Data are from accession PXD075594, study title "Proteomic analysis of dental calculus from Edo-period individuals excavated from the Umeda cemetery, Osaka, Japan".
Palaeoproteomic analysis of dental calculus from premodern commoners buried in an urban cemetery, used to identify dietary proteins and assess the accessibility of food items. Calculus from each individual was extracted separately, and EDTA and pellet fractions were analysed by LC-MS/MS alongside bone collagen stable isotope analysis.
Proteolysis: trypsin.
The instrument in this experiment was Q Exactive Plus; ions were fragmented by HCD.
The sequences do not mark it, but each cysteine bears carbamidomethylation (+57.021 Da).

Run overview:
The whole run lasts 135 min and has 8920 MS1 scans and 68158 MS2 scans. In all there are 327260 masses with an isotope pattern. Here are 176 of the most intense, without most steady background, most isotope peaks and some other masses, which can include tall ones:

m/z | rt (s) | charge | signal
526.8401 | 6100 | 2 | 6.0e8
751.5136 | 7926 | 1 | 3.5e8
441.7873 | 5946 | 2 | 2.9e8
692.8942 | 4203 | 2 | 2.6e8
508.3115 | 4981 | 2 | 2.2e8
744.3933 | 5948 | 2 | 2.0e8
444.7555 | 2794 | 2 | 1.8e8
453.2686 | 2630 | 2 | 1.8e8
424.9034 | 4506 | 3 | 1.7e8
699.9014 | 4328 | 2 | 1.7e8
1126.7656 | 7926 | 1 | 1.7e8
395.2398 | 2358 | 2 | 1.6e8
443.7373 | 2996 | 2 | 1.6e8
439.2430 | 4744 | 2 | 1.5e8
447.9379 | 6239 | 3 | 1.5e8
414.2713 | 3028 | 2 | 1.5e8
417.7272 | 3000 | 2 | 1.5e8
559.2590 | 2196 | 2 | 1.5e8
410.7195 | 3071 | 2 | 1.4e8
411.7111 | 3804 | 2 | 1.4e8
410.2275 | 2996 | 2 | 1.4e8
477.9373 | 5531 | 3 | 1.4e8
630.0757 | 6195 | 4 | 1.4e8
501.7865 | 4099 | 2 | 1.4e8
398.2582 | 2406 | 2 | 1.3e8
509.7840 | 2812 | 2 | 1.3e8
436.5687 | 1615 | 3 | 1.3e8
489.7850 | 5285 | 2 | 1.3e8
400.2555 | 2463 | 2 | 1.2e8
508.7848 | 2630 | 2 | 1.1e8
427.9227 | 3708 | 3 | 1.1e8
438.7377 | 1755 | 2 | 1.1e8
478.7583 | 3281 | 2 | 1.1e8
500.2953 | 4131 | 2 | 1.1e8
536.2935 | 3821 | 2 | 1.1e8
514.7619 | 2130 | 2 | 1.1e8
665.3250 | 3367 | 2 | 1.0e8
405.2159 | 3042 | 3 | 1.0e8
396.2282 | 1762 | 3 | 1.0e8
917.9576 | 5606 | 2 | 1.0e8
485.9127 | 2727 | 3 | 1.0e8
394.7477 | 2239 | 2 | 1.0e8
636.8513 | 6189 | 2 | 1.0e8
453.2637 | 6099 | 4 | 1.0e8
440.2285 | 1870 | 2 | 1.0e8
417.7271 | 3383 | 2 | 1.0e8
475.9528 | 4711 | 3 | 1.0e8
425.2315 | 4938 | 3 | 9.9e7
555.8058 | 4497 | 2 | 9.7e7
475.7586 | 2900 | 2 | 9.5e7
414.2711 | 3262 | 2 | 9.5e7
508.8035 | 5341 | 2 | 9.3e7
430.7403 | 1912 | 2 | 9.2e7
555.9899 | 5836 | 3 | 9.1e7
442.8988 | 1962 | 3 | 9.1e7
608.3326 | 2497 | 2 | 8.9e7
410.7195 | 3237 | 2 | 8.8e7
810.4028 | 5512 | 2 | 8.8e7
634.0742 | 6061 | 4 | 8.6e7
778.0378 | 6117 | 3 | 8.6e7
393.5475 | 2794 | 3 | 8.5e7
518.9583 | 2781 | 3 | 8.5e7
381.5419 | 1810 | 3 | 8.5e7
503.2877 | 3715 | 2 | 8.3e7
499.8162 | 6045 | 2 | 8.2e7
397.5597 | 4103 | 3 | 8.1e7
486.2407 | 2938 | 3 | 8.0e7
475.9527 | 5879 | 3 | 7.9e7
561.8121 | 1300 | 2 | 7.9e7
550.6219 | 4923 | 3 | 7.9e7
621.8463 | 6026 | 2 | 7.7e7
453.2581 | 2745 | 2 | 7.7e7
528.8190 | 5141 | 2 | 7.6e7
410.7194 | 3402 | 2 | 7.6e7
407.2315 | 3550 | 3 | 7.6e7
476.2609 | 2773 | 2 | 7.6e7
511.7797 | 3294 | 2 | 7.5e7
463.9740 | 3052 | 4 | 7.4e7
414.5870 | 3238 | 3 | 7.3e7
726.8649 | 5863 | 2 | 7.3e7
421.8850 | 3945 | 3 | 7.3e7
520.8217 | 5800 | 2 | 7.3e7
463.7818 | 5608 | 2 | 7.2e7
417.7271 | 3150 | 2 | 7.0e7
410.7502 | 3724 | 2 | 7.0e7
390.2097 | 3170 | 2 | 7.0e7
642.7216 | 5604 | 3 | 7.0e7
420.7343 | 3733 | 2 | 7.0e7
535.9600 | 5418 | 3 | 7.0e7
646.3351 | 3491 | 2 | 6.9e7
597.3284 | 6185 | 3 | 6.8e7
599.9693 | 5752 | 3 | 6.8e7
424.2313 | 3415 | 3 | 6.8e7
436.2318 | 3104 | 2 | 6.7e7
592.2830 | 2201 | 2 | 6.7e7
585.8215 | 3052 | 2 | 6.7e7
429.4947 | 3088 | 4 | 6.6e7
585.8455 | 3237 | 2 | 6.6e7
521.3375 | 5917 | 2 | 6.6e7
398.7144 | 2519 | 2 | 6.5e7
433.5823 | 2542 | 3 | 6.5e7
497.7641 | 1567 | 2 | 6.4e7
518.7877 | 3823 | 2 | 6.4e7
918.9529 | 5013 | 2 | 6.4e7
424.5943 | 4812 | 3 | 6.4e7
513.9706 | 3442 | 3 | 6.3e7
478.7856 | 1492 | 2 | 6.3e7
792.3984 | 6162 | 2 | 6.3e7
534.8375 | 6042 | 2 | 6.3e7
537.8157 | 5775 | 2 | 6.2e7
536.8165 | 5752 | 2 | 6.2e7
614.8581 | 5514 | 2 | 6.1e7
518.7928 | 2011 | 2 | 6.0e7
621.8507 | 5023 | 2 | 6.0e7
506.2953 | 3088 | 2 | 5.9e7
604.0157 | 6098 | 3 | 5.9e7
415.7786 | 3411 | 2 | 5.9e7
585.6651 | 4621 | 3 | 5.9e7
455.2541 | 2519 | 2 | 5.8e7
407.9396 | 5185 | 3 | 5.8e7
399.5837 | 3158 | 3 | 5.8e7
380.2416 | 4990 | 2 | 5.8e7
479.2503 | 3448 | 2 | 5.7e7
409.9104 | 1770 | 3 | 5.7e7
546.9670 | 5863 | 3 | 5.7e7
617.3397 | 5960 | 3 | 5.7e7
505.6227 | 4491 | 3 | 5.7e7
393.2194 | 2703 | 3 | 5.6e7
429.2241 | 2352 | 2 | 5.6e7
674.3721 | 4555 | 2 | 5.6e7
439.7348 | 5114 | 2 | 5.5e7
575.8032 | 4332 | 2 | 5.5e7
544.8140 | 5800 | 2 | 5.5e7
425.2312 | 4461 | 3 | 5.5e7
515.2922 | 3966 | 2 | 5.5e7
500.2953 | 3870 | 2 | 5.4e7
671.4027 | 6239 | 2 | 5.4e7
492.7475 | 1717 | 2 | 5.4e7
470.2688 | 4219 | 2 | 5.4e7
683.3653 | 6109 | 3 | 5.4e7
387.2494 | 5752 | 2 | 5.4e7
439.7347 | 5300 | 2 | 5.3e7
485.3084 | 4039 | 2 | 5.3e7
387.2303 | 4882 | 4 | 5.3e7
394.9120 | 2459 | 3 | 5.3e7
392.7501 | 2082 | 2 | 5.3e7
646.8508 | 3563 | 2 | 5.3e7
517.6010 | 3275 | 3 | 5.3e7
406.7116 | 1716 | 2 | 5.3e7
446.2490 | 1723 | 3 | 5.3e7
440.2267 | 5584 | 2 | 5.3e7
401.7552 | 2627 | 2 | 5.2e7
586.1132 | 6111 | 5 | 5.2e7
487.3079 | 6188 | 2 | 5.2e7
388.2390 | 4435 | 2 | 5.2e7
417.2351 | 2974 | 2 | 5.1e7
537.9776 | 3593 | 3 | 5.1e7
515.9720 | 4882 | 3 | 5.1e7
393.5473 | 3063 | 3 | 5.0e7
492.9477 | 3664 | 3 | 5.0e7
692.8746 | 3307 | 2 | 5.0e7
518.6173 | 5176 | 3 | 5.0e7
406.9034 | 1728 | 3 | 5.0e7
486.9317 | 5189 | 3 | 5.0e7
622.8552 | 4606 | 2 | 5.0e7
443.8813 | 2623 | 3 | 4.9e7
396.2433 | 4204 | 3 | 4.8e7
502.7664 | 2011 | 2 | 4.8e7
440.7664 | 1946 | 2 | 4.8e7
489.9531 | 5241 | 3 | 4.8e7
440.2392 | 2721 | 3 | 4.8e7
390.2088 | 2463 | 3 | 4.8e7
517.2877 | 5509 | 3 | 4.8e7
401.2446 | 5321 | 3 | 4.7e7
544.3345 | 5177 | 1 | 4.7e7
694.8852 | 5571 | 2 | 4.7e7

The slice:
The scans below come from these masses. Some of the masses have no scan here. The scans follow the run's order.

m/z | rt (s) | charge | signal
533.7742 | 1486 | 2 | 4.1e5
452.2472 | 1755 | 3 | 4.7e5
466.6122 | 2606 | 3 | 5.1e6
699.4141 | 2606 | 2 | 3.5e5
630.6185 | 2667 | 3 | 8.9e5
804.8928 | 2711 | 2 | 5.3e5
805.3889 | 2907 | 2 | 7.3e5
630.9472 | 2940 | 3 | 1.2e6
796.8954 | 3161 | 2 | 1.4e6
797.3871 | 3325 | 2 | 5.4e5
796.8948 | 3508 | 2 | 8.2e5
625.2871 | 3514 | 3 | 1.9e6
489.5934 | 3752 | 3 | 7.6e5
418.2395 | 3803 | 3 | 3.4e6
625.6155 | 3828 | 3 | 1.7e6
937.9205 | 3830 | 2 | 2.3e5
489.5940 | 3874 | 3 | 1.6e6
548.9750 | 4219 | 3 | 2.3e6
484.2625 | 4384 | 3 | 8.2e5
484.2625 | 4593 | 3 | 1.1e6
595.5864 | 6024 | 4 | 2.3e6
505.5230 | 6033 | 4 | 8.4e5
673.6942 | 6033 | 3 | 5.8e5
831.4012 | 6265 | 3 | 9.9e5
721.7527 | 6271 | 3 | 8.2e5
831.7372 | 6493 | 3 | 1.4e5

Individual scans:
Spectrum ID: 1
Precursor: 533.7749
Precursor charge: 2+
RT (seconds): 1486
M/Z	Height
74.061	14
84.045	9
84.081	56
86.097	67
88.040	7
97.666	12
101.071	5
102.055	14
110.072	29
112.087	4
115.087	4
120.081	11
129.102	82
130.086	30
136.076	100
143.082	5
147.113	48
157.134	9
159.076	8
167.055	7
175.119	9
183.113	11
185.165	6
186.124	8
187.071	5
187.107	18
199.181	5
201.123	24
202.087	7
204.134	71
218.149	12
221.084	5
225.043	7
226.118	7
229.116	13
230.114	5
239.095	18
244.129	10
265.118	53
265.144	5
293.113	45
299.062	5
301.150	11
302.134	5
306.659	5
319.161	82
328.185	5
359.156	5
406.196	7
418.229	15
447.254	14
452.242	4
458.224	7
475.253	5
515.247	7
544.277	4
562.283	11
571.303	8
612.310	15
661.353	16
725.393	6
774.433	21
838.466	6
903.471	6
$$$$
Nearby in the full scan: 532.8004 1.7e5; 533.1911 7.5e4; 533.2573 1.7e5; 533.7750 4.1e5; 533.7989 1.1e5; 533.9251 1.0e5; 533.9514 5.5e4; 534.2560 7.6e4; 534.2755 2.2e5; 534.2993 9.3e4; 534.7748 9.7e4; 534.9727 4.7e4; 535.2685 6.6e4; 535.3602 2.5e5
Peak labels:
  84.045 imm E-18
  84.081 imm K-17
  86.097 imm L/I
  88.040 imm D
  102.055 imm E
  129.102 y1-18
  130.086 y1-17
  136.076 imm Y
  147.113 y1
  186.124 y2-18
  187.107 y2-17
  204.134 y2
  244.129 int(DK)
  265.118 a2
  293.113 b2
  301.150 y3-18
  302.134 y3-17
  319.161 y3
  328.185 int(LVD)
  359.156 int(DKD)
  406.196 b3
  447.254 y4
  452.242 y8^2
  458.224 int(VDKD)
  544.277 y5-18
  562.283 y5
  661.353 y6
  774.433 y7
  903.471 y8
Proposed peptide: YELVDKDGK
ID confidence: 0.99

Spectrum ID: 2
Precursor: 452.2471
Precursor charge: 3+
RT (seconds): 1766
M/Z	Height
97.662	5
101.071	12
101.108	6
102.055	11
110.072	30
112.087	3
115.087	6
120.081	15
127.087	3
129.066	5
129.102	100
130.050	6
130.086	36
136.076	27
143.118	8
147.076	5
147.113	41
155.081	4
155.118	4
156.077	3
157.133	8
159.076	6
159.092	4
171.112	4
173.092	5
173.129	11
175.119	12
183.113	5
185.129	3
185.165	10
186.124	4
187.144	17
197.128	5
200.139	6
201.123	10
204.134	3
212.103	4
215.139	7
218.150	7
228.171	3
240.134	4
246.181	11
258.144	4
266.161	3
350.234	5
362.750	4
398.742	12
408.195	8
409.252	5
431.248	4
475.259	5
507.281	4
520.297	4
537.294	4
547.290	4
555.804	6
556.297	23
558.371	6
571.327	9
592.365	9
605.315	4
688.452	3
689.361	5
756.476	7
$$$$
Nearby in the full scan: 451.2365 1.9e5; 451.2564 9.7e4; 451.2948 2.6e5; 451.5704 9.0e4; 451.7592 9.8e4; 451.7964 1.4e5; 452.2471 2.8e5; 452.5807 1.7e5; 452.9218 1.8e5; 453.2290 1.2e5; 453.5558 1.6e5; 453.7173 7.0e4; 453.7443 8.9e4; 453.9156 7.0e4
Peak labels:
  101.108 imm K
  102.055 imm E
  110.072 imm H
  112.087 imm R-17
  129.102 y1-18
  130.086 y1-17
  147.113 y1
  228.171 y2-18
  246.181 y2
  408.195 b4
Proposed peptide: HGNVM[Oxidation]EVGRIVK
ID confidence: 0.30

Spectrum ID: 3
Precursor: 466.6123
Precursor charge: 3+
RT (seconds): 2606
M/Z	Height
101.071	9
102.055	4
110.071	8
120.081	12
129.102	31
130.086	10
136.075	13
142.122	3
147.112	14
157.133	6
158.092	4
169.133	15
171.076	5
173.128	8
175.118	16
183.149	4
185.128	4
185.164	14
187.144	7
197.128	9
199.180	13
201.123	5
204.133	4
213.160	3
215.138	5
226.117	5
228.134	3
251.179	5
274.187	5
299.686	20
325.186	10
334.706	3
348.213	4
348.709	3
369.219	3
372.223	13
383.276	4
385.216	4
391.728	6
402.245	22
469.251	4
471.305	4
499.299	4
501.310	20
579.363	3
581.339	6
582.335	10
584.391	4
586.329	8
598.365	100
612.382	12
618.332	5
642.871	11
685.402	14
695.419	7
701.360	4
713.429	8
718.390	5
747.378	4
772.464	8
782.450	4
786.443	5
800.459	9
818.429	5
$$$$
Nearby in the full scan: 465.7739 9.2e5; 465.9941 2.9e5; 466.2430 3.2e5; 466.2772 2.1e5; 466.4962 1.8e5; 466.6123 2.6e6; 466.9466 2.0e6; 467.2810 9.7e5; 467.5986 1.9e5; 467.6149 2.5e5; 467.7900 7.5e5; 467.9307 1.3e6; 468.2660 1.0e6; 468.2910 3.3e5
Peak labels:
  101.071 imm Q
  158.092 y1-17
  169.133 int(PV-28)
  175.118 y1
  197.128 int(PV)
  199.180 a2
  228.134 int(VQ)
  274.187 y2
  299.686 y5^2
  325.186 int(PVQ)
  348.213 b6-18^2
  383.276 b3
  385.216 y3-17
  391.728 b7-18^2
  402.245 y3
  499.299 int(LRTQ)
  501.310 y4
  581.339 y5-17
  586.329 y10^2
  598.365 y5
  612.382 b5
  642.871 y11^2
  685.402 y6
  695.419 b6-18
  713.429 b6
  772.464 a7
  782.450 b7-18
  786.443 y7
  800.459 b7
Proposed peptide: LLRTQTSPVQVR
ID confidence: 0.99

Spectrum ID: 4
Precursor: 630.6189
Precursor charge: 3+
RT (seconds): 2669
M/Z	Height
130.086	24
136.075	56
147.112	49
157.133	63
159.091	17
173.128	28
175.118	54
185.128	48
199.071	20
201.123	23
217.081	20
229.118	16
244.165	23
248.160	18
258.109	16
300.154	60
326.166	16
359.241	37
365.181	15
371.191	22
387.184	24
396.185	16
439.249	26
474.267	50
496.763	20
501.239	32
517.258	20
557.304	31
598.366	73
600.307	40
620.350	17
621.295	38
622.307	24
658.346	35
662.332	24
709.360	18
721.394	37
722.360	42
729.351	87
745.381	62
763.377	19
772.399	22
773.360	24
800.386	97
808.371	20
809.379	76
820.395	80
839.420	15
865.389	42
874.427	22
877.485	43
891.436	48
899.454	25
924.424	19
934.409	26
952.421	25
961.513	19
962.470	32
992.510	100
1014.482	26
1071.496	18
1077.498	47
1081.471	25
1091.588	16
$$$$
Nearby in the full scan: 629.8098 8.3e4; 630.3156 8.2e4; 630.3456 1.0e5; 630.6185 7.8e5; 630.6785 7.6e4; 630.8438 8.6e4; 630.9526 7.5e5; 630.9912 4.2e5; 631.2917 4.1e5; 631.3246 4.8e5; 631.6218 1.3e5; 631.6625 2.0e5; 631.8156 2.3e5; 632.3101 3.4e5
Peak labels:
  136.075 imm Y
  159.091 imm W
  175.118 y1
  300.154 int(DAI)
  326.166 b2-17
  359.241 y3
  396.185 y7-18^2
  474.267 y4
  557.304 y5-64
  621.295 y5
  658.346 y6-64
  722.360 y6
  745.381 y7-64
  808.371 b6
  809.379 y7
  865.389 b7
  874.427 y8-64
  924.424 a8
  934.409 b8-18
  952.421 b8
  1081.471 b9
Proposed peptide: WRYTNSGSESTM[Oxidation]DAIR
ID confidence: 0.99
Probable co-eluting peptide: RASGEVEAVDGVTGRYPK/3 at m/z 630.99, with y1 147.112, y2 244.165, b5 501.239, b6 600.307, y5 620.350, y6 721.394, b7 729.351, b8 800.386, y8 877.485, b9 899.454, y9 992.510, b10 1014.482, b11 1071.496

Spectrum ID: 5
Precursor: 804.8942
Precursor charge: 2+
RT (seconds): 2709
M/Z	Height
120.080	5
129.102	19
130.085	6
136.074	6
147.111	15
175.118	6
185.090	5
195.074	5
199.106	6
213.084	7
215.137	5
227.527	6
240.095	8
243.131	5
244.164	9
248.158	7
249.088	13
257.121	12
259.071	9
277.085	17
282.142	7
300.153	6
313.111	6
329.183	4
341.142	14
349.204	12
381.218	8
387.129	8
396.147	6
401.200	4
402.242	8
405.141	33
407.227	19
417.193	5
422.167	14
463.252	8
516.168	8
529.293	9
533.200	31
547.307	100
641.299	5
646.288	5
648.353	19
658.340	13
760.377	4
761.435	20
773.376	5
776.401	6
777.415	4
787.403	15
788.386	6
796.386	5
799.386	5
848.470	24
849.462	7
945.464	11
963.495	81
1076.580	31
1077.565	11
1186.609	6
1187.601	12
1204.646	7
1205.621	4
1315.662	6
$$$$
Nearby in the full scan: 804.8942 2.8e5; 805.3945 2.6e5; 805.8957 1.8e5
Peak labels:
  129.102 y1-18
  130.085 y1-17
  147.111 y1
  199.106 int(TP)
  213.084 b2-64
  215.137 int(LT)
  248.158 y2
  249.088 a2
  257.121 int(QQ)
  259.071 b2-18
  277.085 b2
  282.142 int(TPT-18)
  300.153 int(TPT)
  341.142 b3-64
  349.204 y3
  381.218 y7^2
  387.129 b3-18
  401.200 int(TPTT)
  405.141 b3
  417.193 int(DSLT)
  516.168 b4-17
  529.293 y5-18
  533.200 b4
  547.307 y5
  646.288 b5
  648.353 y6
  658.340 y12-17^2
  761.435 y7
  796.386 p-17^2
  848.470 y8
  963.495 y9
  1076.580 y10
  1186.609 y11-18
  1187.601 y11-17
  1204.646 y11
  1315.662 y12-17
Proposed peptide: M[Oxidation]EQQIDSLTPTTTK
ID confidence: 0.99

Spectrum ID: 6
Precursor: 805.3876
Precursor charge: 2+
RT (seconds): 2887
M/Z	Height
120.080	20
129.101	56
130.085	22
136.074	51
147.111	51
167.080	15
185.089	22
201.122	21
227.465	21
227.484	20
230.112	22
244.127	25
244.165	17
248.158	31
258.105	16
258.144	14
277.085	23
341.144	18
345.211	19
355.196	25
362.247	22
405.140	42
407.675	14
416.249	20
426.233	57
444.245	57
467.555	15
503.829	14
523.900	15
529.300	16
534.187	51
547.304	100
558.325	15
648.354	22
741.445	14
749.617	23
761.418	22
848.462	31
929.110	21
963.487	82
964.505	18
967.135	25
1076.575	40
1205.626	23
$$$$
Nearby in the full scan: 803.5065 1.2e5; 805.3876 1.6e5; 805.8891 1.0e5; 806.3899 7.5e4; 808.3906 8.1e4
Compared with scan 5, the neutral mass is about 0.99 Da heavier. Shared peaks include scan 5's b3, y1, y2, y5, y6, y8, y9 and y10. Moved by the same mass: scan 5's b4 to 534.187, y11 to 1205.626.
Peak labels:
  129.101 y1-18
  130.085 y1-17
  147.111 y1
  201.122 int(SL)
  230.112 int(EQ-28)
  248.158 y2
  258.105 int(EQ)
  277.085 b2
  341.144 b3-64
  405.140 b3
  529.300 y5-18
  534.187 b4
  547.304 y5
  648.354 y6
  848.462 y8
  963.487 y9
  1076.575 y10
  1205.626 y11
Proposed peptide: M[Oxidation]EQQ[Deamidated]IDSLTPTTTK
ID confidence: 0.90

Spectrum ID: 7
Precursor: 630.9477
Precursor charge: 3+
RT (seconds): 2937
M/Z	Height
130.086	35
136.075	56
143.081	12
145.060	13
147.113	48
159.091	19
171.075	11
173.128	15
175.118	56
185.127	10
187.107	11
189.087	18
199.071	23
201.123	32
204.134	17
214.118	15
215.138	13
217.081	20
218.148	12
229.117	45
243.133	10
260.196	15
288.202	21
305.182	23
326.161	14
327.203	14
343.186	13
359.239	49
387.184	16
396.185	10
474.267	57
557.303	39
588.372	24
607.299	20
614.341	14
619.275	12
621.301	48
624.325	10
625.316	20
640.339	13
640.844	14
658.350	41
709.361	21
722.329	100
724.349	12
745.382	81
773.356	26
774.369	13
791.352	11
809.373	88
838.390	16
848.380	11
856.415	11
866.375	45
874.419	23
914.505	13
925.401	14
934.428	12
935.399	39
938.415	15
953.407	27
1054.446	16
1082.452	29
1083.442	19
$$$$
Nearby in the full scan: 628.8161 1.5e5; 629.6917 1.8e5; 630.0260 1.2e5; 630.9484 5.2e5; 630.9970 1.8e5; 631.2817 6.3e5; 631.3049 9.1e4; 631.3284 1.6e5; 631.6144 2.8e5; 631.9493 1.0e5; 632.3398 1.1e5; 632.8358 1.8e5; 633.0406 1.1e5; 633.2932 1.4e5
Against scan 4, this peptide measures about 0.99 Da heavier. Recurring here: that scan's y1, y3, y4 and y5. Shifted by that mass: scan 4's b7 to 866.375, b8 to 953.407, b9 to 1082.452.
Peak labels:
  136.075 imm Y
  145.060 int(SG)
  159.091 imm W
  171.075 int(ST-18)
  175.118 y1
  185.127 int(AI)
  189.087 int(ST)
  199.071 int(TN[Deamidated]-18)
  217.081 int(TN[Deamidated])
  288.202 y2
  326.161 b2-17
  343.186 b2
  359.239 y3
  474.267 y4
  557.303 y5-64
  607.299 b4
  621.301 y5
  658.350 y6-64
  722.329 b5
  745.382 y7-64
  791.352 b6-18
  866.375 b7
  874.419 y8-64
  935.399 b8-18
  938.415 y8
  953.407 b8
  1082.452 b9
Proposed peptide: WRYTN[Deamidated]SGSESTM[Oxidation]DAIR
ID confidence: 0.98

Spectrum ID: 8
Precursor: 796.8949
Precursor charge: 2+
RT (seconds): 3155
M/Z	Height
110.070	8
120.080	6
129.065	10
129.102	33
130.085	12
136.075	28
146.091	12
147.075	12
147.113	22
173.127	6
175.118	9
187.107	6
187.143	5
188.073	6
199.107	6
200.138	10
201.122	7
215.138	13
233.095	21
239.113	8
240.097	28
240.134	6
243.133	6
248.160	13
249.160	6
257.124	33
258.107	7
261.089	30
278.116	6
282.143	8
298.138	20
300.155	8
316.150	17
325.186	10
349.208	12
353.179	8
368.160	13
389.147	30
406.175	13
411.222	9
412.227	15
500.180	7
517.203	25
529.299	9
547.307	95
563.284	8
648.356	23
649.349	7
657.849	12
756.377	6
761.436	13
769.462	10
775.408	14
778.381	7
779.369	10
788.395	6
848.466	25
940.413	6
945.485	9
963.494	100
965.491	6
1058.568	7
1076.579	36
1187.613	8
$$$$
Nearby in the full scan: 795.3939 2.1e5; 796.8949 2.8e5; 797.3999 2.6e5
Relative to scan 5, the neutral mass is about 16.00 Da lighter. Shared peaks include scan 5's y2, y3, y5, y6, y7, y8, y9 and y10. Shifted by that mass: that scan's b2 to 261.089, b3 to 389.147, b4 to 517.203.
Peak labels:
  129.102 y1-18
  130.085 y1-17
  147.113 y1
  173.127 int(SL-28)
  187.143 int(LT-28)
  199.107 int(TP)
  201.122 int(SL)
  215.138 int(LT)
  233.095 a2
  240.097 int(EQ-18)
  248.160 y2
  257.124 int(QQ)
  258.107 int(EQ)
  261.089 b2
  282.143 int(TPT-18)
  298.138 int(IDS-18)
  300.155 int(TPT)
  316.150 int(IDS)
  349.208 y3
  389.147 b3
  500.180 b4-17
  517.203 b4
  529.299 y5-18
  547.307 y5
  648.356 y6
  657.849 y12-18^2
  761.436 y7
  848.466 y8
  945.485 y9-18
  963.494 y9
  1058.568 y10-18
  1076.579 y10
  1187.613 y11-17
Proposed peptide: MEQQIDSLTPTTTK
ID confidence: 0.99

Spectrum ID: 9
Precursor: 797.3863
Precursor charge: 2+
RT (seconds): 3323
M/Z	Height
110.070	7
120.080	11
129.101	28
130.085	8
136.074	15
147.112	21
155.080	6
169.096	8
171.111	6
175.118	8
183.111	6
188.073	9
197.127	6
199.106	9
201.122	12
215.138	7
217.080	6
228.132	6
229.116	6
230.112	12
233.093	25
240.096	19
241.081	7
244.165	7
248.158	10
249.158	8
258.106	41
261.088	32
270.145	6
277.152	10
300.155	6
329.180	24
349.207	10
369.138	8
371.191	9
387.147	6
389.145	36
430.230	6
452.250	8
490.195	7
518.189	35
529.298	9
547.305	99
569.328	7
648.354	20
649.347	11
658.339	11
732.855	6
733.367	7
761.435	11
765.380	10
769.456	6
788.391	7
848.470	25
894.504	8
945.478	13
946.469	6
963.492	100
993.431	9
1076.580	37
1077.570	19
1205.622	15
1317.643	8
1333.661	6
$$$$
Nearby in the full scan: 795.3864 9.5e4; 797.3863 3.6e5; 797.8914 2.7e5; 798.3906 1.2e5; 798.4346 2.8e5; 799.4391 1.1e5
Compared with scan 8, this peptide measures about 0.98 Da heavier. Recurring here: that scan's y2, y3, y5, y6, y7, y8, y9 and y10. Shifted by that mass: that scan's b4 to 518.189.
Peak labels:
  129.101 y1-18
  130.085 y1-17
  147.112 y1
  171.111 int(TP-28)
  183.111 int(SL-18)
  197.127 int(LT-18)
  199.106 int(TP)
  201.122 int(SL)
  215.138 int(LT)
  229.116 int(ID)
  230.112 int(EQ-28)
  233.093 a2
  240.096 int(EQ-18)
  248.158 y2
  258.106 int(EQ)
  261.088 b2
  300.155 int(TPT)
  349.207 y3
  369.138 int(EQQ[Deamidated]-18)
  371.191 int(QQ[Deamidated]I)
  387.147 int(EQQ[Deamidated])
  389.145 b3
  490.195 a4
  518.189 b4
  529.298 y5-18
  547.305 y5
  648.354 y6
  658.339 y12-18^2
  761.435 y7
  848.470 y8
  945.478 y9-18
  946.469 y9-17
  963.492 y9
  1076.580 y10
  1205.622 y11
  1333.661 y12
Proposed peptide: MEQQ[Deamidated]IDSLTPTTTK
ID confidence: 0.99

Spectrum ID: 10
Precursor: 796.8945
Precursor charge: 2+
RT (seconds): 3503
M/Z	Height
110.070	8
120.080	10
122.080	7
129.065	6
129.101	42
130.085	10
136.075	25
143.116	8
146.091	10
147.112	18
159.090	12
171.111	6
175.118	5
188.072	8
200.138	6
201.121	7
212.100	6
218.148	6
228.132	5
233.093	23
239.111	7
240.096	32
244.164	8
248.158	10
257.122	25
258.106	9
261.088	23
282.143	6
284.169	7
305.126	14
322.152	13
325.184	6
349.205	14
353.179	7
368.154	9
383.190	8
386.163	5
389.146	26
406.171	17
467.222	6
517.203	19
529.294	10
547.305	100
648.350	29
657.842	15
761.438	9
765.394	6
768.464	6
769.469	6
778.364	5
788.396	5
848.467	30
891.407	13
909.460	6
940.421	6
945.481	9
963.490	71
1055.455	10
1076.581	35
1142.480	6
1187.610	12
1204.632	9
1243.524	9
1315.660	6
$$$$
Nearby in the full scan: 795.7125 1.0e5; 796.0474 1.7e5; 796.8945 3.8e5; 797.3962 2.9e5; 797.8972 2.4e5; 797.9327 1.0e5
Same precursor as scan 8, but 6 min later. Recurring here: scan 8's y2, y3, y5, y6, y7, y8, y9 and y10.
Peak labels:
  129.101 y1-18
  130.085 y1-17
  147.112 y1
  201.121 int(SL)
  233.093 a2
  240.096 int(EQ-18)
  248.158 y2
  257.122 int(QQ)
  258.106 int(EQ)
  261.088 b2
  349.205 y3
  368.154 int(EQQ-18)
  386.163 int(EQQ)
  389.146 b3
  517.203 b4
  529.294 y5-18
  547.305 y5
  648.350 y6
  657.842 y12-18^2
  761.438 y7
  848.467 y8
  945.481 y9-18
  963.490 y9
  1076.581 y10
  1187.610 y11-17
  1204.632 y11
  1315.660 y12-17
Proposed peptide: MEQQIDSLTPTTTK
ID confidence: 0.99

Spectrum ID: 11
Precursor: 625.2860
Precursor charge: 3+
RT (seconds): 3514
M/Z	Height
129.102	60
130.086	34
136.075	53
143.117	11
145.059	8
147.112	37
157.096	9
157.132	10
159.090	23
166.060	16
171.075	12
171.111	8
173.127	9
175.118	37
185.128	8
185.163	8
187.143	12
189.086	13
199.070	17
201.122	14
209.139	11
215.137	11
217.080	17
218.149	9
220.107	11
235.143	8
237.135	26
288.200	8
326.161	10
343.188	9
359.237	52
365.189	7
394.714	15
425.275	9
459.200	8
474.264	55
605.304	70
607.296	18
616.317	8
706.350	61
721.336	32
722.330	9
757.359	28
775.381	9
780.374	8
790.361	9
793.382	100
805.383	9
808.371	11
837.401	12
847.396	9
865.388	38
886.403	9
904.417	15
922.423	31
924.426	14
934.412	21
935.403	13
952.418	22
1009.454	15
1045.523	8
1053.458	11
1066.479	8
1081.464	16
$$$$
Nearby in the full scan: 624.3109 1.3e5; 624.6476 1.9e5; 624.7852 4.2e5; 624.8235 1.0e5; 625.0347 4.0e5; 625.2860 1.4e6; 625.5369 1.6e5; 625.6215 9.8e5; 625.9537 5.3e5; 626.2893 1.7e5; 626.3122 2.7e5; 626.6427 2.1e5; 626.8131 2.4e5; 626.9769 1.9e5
Relative to scan 4, the neutral mass is about 16.00 Da lighter. The peaks in common include scan 4's b6, b7, b8, b9, y1, y3 and y4. Moved by the same mass: that scan's y5 to 605.304, y6 to 706.350, y7 to 793.382.
Peak labels:
  136.075 imm Y
  145.059 int(SG)
  157.132 int(AI-28)
  159.090 imm W
  171.075 int(ST-18)
  175.118 y1
  185.128 int(AI)
  189.086 int(ST)
  199.070 int(SE-18)
  217.080 int(SE)
  288.200 y2
  326.161 b2-17
  343.188 b2
  359.237 y3
  474.264 y4
  605.304 y5
  607.296 b4
  706.350 y6
  721.336 b5
  780.374 a6
  790.361 b6-18
  793.382 y7
  808.371 b6
  865.388 b7
  904.417 y8-18
  922.423 y8
  924.426 a8
  934.412 b8-18
  935.403 b8-17
  952.418 b8
  1009.454 y9
  1066.479 y10
  1081.464 b9
Proposed peptide: WRYTNSGSESTMDAIR
ID confidence: 0.99

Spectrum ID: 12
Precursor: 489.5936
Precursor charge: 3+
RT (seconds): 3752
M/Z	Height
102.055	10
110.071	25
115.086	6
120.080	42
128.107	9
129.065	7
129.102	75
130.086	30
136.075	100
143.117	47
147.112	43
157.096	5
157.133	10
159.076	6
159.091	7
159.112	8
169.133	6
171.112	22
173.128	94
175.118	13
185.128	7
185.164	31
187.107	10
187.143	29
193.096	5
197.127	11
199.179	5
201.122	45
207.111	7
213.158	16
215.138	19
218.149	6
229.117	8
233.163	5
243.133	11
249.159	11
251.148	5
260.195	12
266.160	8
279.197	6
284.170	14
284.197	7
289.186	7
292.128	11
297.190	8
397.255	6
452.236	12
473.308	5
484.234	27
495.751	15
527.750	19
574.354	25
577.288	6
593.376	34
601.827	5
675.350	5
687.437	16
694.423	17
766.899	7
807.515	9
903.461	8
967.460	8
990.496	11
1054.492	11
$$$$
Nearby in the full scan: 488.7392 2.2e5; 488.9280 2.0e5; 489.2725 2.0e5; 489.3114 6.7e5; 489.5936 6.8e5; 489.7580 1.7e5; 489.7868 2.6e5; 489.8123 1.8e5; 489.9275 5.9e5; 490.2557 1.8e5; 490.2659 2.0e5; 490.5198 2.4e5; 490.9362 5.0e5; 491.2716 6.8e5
Peak labels:
  120.080 imm F
  129.102 y1-18
  130.086 y1-17
  147.112 y1
  173.128 a2
  201.122 b2
  452.236 y8-64^2
  484.234 y8^2
  495.751 y9-64^2
  527.750 y9^2
  577.288 y10^2
  903.461 y8-64
  967.460 y8
  990.496 y9-64
  1054.492 y9
Proposed peptide: TVLVSPFDRSAM[Oxidation]K
ID confidence: 0.45
Other possibilities: TVIVSPFDRSAM[Oxidation]K [0.45]
I/L variants: identical fragment masses.
Probable co-eluting peptide: GLLTPVIHK/2 at m/z 489.31, with b2 171.112, y2 284.170, b3 284.197, y3 397.255, y5 593.376, y6 694.423

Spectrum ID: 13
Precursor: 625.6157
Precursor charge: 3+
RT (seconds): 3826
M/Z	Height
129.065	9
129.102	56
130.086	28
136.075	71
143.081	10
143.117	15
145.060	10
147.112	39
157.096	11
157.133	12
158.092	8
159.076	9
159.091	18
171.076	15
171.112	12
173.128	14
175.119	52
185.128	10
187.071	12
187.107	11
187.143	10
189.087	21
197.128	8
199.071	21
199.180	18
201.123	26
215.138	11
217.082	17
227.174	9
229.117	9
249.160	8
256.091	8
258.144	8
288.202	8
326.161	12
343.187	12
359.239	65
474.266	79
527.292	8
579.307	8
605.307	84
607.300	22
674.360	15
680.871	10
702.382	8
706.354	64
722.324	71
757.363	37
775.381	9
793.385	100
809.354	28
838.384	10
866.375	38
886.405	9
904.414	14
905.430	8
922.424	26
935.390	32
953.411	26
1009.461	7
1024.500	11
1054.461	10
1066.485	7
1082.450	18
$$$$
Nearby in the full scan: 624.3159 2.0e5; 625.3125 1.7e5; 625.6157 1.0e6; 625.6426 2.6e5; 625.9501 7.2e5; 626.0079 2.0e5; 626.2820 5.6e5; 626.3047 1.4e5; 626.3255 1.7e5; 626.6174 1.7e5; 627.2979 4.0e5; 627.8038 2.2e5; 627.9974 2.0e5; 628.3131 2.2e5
Against scan 11, this peptide measures about 0.99 Da heavier. Recurring here: scan 11's y3, y4, y5, y6, y7, y8, y9 and y10. Shifted by that mass: scan 11's b5 to 722.324, b6 to 809.354, b7 to 866.375, b8 to 953.411, b9 to 1082.450.
Peak labels:
  136.075 imm Y
  145.060 int(SG)
  157.133 int(AI-28)
  158.092 y1-17
  159.076 int(DA-28)
  159.091 imm W
  171.076 int(ST-18)
  175.119 y1
  185.128 int(AI)
  187.071 int(DA)
  189.087 int(ST)
  199.071 int(TN[Deamidated]-18)
  217.082 int(TN[Deamidated])
  288.202 y2
  326.161 b2-17
  343.187 b2
  359.239 y3
  474.266 y4
  579.307 a4
  605.307 y5
  607.300 b4
  706.354 y6
  722.324 b5
  775.381 y7-18
  793.385 y7
  809.354 b6
  838.384 a7
  866.375 b7
  904.414 y8-18
  922.424 y8
  935.390 b8-18
  953.411 b8
  1009.461 y9
  1054.461 a9
  1066.485 y10
  1082.450 b9
Proposed peptide: WRYTN[Deamidated]SGSESTMDAIR
ID confidence: 0.98

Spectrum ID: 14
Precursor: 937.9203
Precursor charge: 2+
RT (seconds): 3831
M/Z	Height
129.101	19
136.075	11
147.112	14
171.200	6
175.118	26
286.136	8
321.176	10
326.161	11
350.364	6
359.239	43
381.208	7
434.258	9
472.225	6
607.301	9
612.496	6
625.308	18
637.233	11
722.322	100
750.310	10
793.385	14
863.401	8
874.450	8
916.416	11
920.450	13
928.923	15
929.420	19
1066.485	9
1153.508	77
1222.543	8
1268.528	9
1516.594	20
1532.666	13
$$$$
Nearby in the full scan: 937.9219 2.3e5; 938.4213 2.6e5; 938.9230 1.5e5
Same neutral mass as scan 13, in a different charge state and at about the same time. The peaks in common include that scan's b4, b5, y1, y3, y7 and y10.
Peak labels:
  136.075 imm Y
  175.118 y1
  326.161 b2-17
  359.239 y3
  607.301 b4
  722.322 b5
  793.385 y7
  928.923 p-18^2
  929.420 p-18^2 iso1
  1066.485 y10
  1153.508 y11
  1268.528 y12
  1516.594 b13
  1532.666 y14
Proposed peptide: WRYTN[Deamidated]SGSESTMDAIR
ID confidence: 0.90

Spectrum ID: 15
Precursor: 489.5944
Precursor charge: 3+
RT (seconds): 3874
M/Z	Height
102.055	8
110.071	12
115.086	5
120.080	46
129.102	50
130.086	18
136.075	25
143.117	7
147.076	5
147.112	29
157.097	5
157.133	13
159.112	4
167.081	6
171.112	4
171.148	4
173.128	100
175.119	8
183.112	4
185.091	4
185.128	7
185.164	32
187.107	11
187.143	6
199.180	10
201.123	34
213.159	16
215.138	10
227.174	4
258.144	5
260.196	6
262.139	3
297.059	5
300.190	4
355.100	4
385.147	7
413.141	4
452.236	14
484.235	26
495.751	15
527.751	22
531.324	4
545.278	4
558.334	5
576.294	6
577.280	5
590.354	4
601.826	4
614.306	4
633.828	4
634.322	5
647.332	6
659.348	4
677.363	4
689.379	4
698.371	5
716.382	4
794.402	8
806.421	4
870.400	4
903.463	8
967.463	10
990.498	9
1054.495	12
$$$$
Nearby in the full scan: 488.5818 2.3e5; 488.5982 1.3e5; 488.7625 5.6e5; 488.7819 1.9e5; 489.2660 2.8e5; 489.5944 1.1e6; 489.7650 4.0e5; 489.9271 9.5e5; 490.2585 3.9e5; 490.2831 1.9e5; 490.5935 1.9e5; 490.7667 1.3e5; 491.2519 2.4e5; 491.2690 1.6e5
Peak labels:
  120.080 imm F
  129.102 y1-18
  130.086 y1-17
  147.112 y1
  157.097 int(SP-28)
  159.112 int(VS-28)
  167.081 int(SP-18)
  173.128 a2
  183.112 b2-18
  185.091 int(SP)
  185.164 int(VL-28)
  187.107 int(VS)
  201.123 b2
  213.159 int(VL)
  300.190 int(LVS)
  452.236 y8-64^2
  484.235 y8^2
  495.751 y9-64^2
  527.751 y9^2
  577.280 y10^2
  601.826 y11-64^2
  633.828 y11^2
  659.348 y6-64
  903.463 y8-64
  967.463 y8
  990.498 y9-64
  1054.495 y9
Proposed peptide: TVLVSPFDRSAM[Oxidation]K
ID confidence: 0.50
Other possibilities: TVIVSPFDRSAM[Oxidation]K [0.50]
I/L variants: identical fragment masses.

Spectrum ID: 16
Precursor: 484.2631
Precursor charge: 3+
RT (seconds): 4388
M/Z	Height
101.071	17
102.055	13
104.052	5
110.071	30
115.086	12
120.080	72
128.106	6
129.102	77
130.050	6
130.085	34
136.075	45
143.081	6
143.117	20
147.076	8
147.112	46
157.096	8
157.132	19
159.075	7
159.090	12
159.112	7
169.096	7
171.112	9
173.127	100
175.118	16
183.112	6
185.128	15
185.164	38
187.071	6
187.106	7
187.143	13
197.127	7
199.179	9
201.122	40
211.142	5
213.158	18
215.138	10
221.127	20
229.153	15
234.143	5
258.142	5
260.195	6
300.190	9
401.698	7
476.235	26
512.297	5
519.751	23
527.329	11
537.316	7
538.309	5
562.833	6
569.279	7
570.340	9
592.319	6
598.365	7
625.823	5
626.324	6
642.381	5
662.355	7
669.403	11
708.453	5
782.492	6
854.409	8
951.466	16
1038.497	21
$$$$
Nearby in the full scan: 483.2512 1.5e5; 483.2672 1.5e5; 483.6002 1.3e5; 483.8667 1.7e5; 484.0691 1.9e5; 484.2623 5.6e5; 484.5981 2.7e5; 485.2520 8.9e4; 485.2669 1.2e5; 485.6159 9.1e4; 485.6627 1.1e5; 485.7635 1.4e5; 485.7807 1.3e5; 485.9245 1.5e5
Peak labels:
  104.052 imm M
  120.080 imm F
  129.102 y1-18
  130.085 y1-17
  147.112 y1
  159.075 int(SA)
  159.112 int(VS-28)
  169.096 int(VS-18)
  173.127 a2
  183.112 b2-18
  185.164 int(VL-28)
  187.106 int(VS)
  201.122 b2
  213.158 int(VL)
  300.190 int(LVS)
  476.235 y8^2
  519.751 y9^2
  569.279 y10^2
  592.319 y5
  625.823 y11^2
  626.324 y11^2 iso1
  854.409 y7
  951.466 y8
  1038.497 y9
Proposed peptide: TVLVSPFDRSAMK
ID confidence: 0.50
Other possibilities: TVIVSPFDRSAMK [0.50]
I/L variants: identical fragment masses.

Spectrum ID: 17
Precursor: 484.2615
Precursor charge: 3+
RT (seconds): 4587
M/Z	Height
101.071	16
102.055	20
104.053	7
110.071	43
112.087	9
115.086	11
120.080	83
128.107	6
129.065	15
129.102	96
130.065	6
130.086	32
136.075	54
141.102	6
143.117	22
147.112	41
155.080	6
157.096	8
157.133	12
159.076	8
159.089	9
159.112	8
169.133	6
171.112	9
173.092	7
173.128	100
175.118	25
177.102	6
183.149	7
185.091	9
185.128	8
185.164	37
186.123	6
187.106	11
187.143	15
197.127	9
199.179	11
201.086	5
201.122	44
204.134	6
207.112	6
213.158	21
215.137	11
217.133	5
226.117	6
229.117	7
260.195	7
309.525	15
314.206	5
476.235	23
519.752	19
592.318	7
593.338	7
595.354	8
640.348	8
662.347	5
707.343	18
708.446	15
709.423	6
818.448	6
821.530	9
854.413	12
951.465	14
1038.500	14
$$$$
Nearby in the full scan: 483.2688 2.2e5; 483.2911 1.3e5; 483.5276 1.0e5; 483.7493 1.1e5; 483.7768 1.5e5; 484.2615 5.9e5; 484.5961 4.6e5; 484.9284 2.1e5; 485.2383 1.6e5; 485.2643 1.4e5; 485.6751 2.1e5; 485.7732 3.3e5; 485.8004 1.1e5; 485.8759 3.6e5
Peak labels:
  104.053 imm M
  112.087 imm R-17
  120.080 imm F
  129.102 y1-18
  130.086 y1-17
  147.112 y1
  173.128 a2
  201.122 b2
  314.206 b3
  476.235 y8^2
  519.752 y9^2
  592.318 y5
  707.343 y6
  854.413 y7
  951.465 y8
  1038.500 y9
Proposed peptide: TVLVSPFDRSAMK
ID confidence: 0.50
Other possibilities: TVIVSPFDRSAMK [0.50]
I/L variants: identical fragment masses.

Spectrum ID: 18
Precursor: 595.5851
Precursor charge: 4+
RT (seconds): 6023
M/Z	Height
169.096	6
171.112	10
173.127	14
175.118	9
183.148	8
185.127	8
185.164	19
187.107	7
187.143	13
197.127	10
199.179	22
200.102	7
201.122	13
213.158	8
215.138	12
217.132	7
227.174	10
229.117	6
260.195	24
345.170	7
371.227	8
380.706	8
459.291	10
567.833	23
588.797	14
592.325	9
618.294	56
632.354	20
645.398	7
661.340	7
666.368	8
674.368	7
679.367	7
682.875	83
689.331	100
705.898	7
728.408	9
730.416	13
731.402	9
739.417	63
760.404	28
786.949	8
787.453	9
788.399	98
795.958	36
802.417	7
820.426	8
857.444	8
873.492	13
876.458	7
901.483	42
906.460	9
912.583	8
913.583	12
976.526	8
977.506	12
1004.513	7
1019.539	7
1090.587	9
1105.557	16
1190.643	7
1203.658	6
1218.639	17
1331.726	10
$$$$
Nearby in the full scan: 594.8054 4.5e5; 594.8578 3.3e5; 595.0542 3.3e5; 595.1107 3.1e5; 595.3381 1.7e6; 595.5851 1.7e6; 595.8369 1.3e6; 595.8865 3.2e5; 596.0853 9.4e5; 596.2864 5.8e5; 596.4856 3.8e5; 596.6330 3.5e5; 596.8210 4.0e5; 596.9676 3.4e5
Peak labels:
  169.096 int(SV-18)
  171.112 int(AV)
  173.127 int(LS-28)
  185.164 int(VL-28)
  187.107 int(SV)
  187.143 int(LT-28)
  197.127 int(LT-18)
  199.179 int(LL-28)
  200.102 int(QA)
  201.122 int(LS)
  213.158 int(VL)
  215.138 int(LT)
  227.174 int(LL)
  260.195 y2
  345.170 b6^2
  371.227 y3-17
  459.291 y4
  567.833 y10^2
  618.294 b5
  632.354 y11^2
  661.340 a6
  674.368 y12-17^2
  682.875 y12^2
  689.331 b6
  730.416 y13-18^2
  739.417 y13^2
  760.404 a7
  786.949 y14-18^2
  787.453 y14-17^2
  788.399 b7
  795.958 y14^2
  802.417 b14-17^2
  873.492 a8
  901.483 b8
Proposed peptide: FRQADAVLLTEYRGLSVAQLK selected as M+1
ID confidence: 0.99

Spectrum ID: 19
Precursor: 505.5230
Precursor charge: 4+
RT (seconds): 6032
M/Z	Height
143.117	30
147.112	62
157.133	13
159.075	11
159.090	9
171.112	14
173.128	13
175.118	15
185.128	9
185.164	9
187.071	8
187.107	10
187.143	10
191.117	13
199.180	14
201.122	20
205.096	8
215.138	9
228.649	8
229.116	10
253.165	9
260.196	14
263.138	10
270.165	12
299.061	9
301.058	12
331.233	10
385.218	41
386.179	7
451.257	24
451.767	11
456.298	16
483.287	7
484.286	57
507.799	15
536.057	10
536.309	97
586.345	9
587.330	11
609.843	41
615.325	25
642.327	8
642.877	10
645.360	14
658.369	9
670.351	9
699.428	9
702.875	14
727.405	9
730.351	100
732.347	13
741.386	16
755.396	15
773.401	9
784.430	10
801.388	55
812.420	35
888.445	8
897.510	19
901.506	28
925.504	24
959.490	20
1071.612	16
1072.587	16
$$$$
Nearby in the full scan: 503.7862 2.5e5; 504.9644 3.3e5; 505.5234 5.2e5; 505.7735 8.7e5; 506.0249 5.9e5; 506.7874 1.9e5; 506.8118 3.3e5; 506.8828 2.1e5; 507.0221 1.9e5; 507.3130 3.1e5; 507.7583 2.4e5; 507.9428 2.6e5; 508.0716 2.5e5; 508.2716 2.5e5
Peak labels:
  143.117 int(GI-28)
  147.112 y1
  157.133 int(AI-28)
  159.075 int(DA-28)
  171.112 int(GI)
  185.128 int(AI)
  187.071 int(DA)
  201.122 int(VE-28)
  205.096 int(FG)
  229.116 int(VE)
  253.165 b2-17
  260.196 y2
  331.233 y3
  385.218 b3
  451.257 y8^2
  484.286 b4
  507.799 y9^2
  536.309 y10^2
  587.330 a5
  609.843 y11^2
  615.325 b5
  645.360 y12^2
  702.875 y13^2
  730.351 b6
  784.430 y7-18
  801.388 b7
  901.506 y8
  1071.612 y10
Proposed peptide: LRDVMDAFGIVERGEAIK
ID confidence: 0.99

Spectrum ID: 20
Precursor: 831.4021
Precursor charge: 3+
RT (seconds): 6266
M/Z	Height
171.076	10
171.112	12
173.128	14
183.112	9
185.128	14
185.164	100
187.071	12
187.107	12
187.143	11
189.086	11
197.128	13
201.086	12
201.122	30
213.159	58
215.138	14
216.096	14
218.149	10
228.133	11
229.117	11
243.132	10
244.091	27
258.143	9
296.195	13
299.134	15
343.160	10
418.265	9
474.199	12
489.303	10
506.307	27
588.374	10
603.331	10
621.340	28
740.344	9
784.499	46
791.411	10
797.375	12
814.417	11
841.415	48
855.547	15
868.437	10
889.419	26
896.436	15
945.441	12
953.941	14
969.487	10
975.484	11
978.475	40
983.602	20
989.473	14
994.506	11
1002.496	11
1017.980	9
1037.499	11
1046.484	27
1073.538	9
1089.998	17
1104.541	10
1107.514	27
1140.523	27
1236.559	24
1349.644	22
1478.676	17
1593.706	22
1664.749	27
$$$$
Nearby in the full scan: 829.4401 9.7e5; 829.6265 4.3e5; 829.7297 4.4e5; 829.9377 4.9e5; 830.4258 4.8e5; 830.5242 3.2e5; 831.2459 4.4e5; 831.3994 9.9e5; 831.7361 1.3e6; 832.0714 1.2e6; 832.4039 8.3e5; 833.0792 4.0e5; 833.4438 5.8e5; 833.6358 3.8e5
Peak labels:
  171.076 int(TS-18)
  173.128 int(VT-28)
  183.112 int(VT-18)
  185.128 y2-18
  185.164 a2
  187.071 int(AD)
  189.086 int(TS)
  201.086 int(AE)
  201.122 int(VT)
  213.159 b2
  215.138 int(EL-28)
  243.132 int(EL)
  296.195 b3-18
  506.307 y4
  603.331 y5-18
  621.340 y5
  841.415 y7
  889.419 y15^2
  945.441 y16-17^2
  953.941 y16^2
  978.475 y8
  989.473 y17^2
  1017.980 y18^2
  1046.484 y19^2
  1089.998 y20^2
  1107.514 y9
  1140.523 y21^2
  1236.559 y10
  1349.644 y11
  1478.676 y12
  1593.706 y13
  1664.749 y14
Proposed peptide: IVTSGGAELADELEEHGYDRFLA
ID confidence: 0.99

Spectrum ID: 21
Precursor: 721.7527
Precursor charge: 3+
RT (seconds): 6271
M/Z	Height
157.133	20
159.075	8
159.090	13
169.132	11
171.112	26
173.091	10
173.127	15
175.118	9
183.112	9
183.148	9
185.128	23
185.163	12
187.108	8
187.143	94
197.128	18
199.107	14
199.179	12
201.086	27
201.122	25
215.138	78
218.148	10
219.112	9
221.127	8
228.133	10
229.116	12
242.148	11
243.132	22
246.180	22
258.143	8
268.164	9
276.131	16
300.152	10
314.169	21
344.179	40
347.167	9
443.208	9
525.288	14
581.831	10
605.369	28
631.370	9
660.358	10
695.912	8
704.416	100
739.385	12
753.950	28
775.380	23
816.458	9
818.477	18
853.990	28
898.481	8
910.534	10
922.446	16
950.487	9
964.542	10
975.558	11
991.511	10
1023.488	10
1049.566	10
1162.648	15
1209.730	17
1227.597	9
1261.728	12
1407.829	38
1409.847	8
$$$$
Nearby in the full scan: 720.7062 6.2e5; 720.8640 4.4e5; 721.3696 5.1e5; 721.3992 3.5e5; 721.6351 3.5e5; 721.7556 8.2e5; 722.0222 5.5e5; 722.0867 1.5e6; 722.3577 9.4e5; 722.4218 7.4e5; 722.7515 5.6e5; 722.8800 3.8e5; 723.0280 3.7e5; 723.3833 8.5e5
Peak labels:
  157.133 int(LA-28)
  171.112 int(PT-28)
  173.091 int(AE-28)
  185.128 int(LA)
  187.143 a2
  197.128 b2-18
  199.107 int(PT)
  201.086 int(AE)
  201.122 int(EV-28)
  215.138 b2
  229.116 int(EV)
  242.148 int(QL)
  243.132 int(LE)
  246.180 y2
  300.152 int(AEV)
  314.169 int(ELA)
  344.179 b3
  443.208 int(ELAE)
  605.369 y11^2
  695.912 y13-17^2
  704.416 y13^2
  753.950 y14^2
  818.477 y15^2
  853.990 y16^2
  910.534 y17^2
  1209.730 y11
  1407.829 y13
Proposed peptide: TLELAEVPTPQLRAGEVLVK
ID confidence: 0.90

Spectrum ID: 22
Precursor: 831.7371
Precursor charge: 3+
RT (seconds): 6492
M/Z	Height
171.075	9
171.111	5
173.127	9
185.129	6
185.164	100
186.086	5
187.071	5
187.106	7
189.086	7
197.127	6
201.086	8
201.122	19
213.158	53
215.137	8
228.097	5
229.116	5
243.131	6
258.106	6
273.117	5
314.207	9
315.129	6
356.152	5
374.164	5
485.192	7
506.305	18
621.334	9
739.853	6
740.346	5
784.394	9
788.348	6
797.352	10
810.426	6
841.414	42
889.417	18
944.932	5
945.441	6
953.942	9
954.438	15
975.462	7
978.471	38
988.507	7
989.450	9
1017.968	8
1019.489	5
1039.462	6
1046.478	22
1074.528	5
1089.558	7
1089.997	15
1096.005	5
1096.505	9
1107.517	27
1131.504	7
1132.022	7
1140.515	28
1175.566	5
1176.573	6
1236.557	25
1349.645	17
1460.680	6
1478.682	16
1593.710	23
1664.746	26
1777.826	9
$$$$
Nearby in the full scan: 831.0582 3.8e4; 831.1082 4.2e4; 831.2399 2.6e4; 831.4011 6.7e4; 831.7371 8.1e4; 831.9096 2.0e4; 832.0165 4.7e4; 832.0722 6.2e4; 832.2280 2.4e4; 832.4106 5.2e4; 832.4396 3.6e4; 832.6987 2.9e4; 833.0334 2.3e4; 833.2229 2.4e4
Peak labels:
  171.075 int(TS-18)
  173.127 int(VT-28)
  185.129 y2-18
  185.164 a2
  186.086 int(GGA)
  187.071 int(AD)
  189.086 int(TS)
  201.086 int(AE)
  201.122 int(VT)
  213.158 b2
  215.137 int(EL-28)
  243.131 int(EL)
  258.106 int(GAE)
  273.117 int(SGGA)
  314.207 b3
  315.129 int(GGAE)
  506.305 y4
  621.334 y5
  784.394 y6
  788.348 y13-18^2
  797.352 y13^2
  810.426 b9-18
  841.414 y7
  889.417 y15^2
  944.932 y16-18^2
  945.441 y16-18^2 iso1
  953.942 y16^2
  954.438 y16^2 iso1
  978.471 y8
  989.450 y17^2
  1017.968 y18^2
  1046.478 y19^2
  1089.997 y20^2
  1107.517 y9
  1131.504 y21-18^2
  1140.515 y21^2
  1236.557 y10
  1349.645 y11
  1460.680 y12-18
  1478.682 y12
  1593.710 y13
  1664.746 y14
  1777.826 y15
Proposed peptide: IVTSGGAELADELEEHGYDRFLA selected as M+1
ID confidence: 0.99

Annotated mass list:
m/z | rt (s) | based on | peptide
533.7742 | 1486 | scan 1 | YELVDKDGK
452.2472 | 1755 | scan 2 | HGNVM[Oxidation]EVGRIVK (only a guess)
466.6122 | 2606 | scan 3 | LLRTQTSPVQVR
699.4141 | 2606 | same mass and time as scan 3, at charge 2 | LLRTQTSPVQVR
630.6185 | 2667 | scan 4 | WRYTNSGSESTM[Oxidation]DAIR
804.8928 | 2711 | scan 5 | M[Oxidation]EQQIDSLTPTTTK
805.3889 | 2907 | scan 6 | M[Oxidation]EQQ[Deamidated]IDSLTPTTTK
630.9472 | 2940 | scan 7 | WRYTN[Deamidated]SGSESTM[Oxidation]DAIR
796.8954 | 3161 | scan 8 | MEQQIDSLTPTTTK
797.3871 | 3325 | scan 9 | MEQQ[Deamidated]IDSLTPTTTK
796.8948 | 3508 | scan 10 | MEQQIDSLTPTTTK
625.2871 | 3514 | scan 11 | WRYTNSGSESTMDAIR
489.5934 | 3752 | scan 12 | TVLVSPFDRSAM[Oxidation]K (I or L uncertain)
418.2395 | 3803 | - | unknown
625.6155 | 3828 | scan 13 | WRYTN[Deamidated]SGSESTMDAIR
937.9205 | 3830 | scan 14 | WRYTN[Deamidated]SGSESTMDAIR
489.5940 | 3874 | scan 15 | TVLVSPFDRSAM[Oxidation]K (I or L uncertain)
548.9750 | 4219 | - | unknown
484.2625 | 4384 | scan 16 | TVLVSPFDRSAMK (I or L uncertain)
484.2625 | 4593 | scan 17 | TVLVSPFDRSAMK (I or L uncertain)
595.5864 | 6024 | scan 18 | FRQADAVLLTEYRGLSVAQLK selected as M+1
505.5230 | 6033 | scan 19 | LRDVMDAFGIVERGEAIK
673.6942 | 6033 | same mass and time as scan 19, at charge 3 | LRDVMDAFGIVERGEAIK
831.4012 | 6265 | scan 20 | IVTSGGAELADELEEHGYDRFLA
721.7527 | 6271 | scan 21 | TLELAEVPTPQLRAGEVLVK
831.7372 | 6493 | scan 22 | IVTSGGAELADELEEHGYDRFLA selected as M+1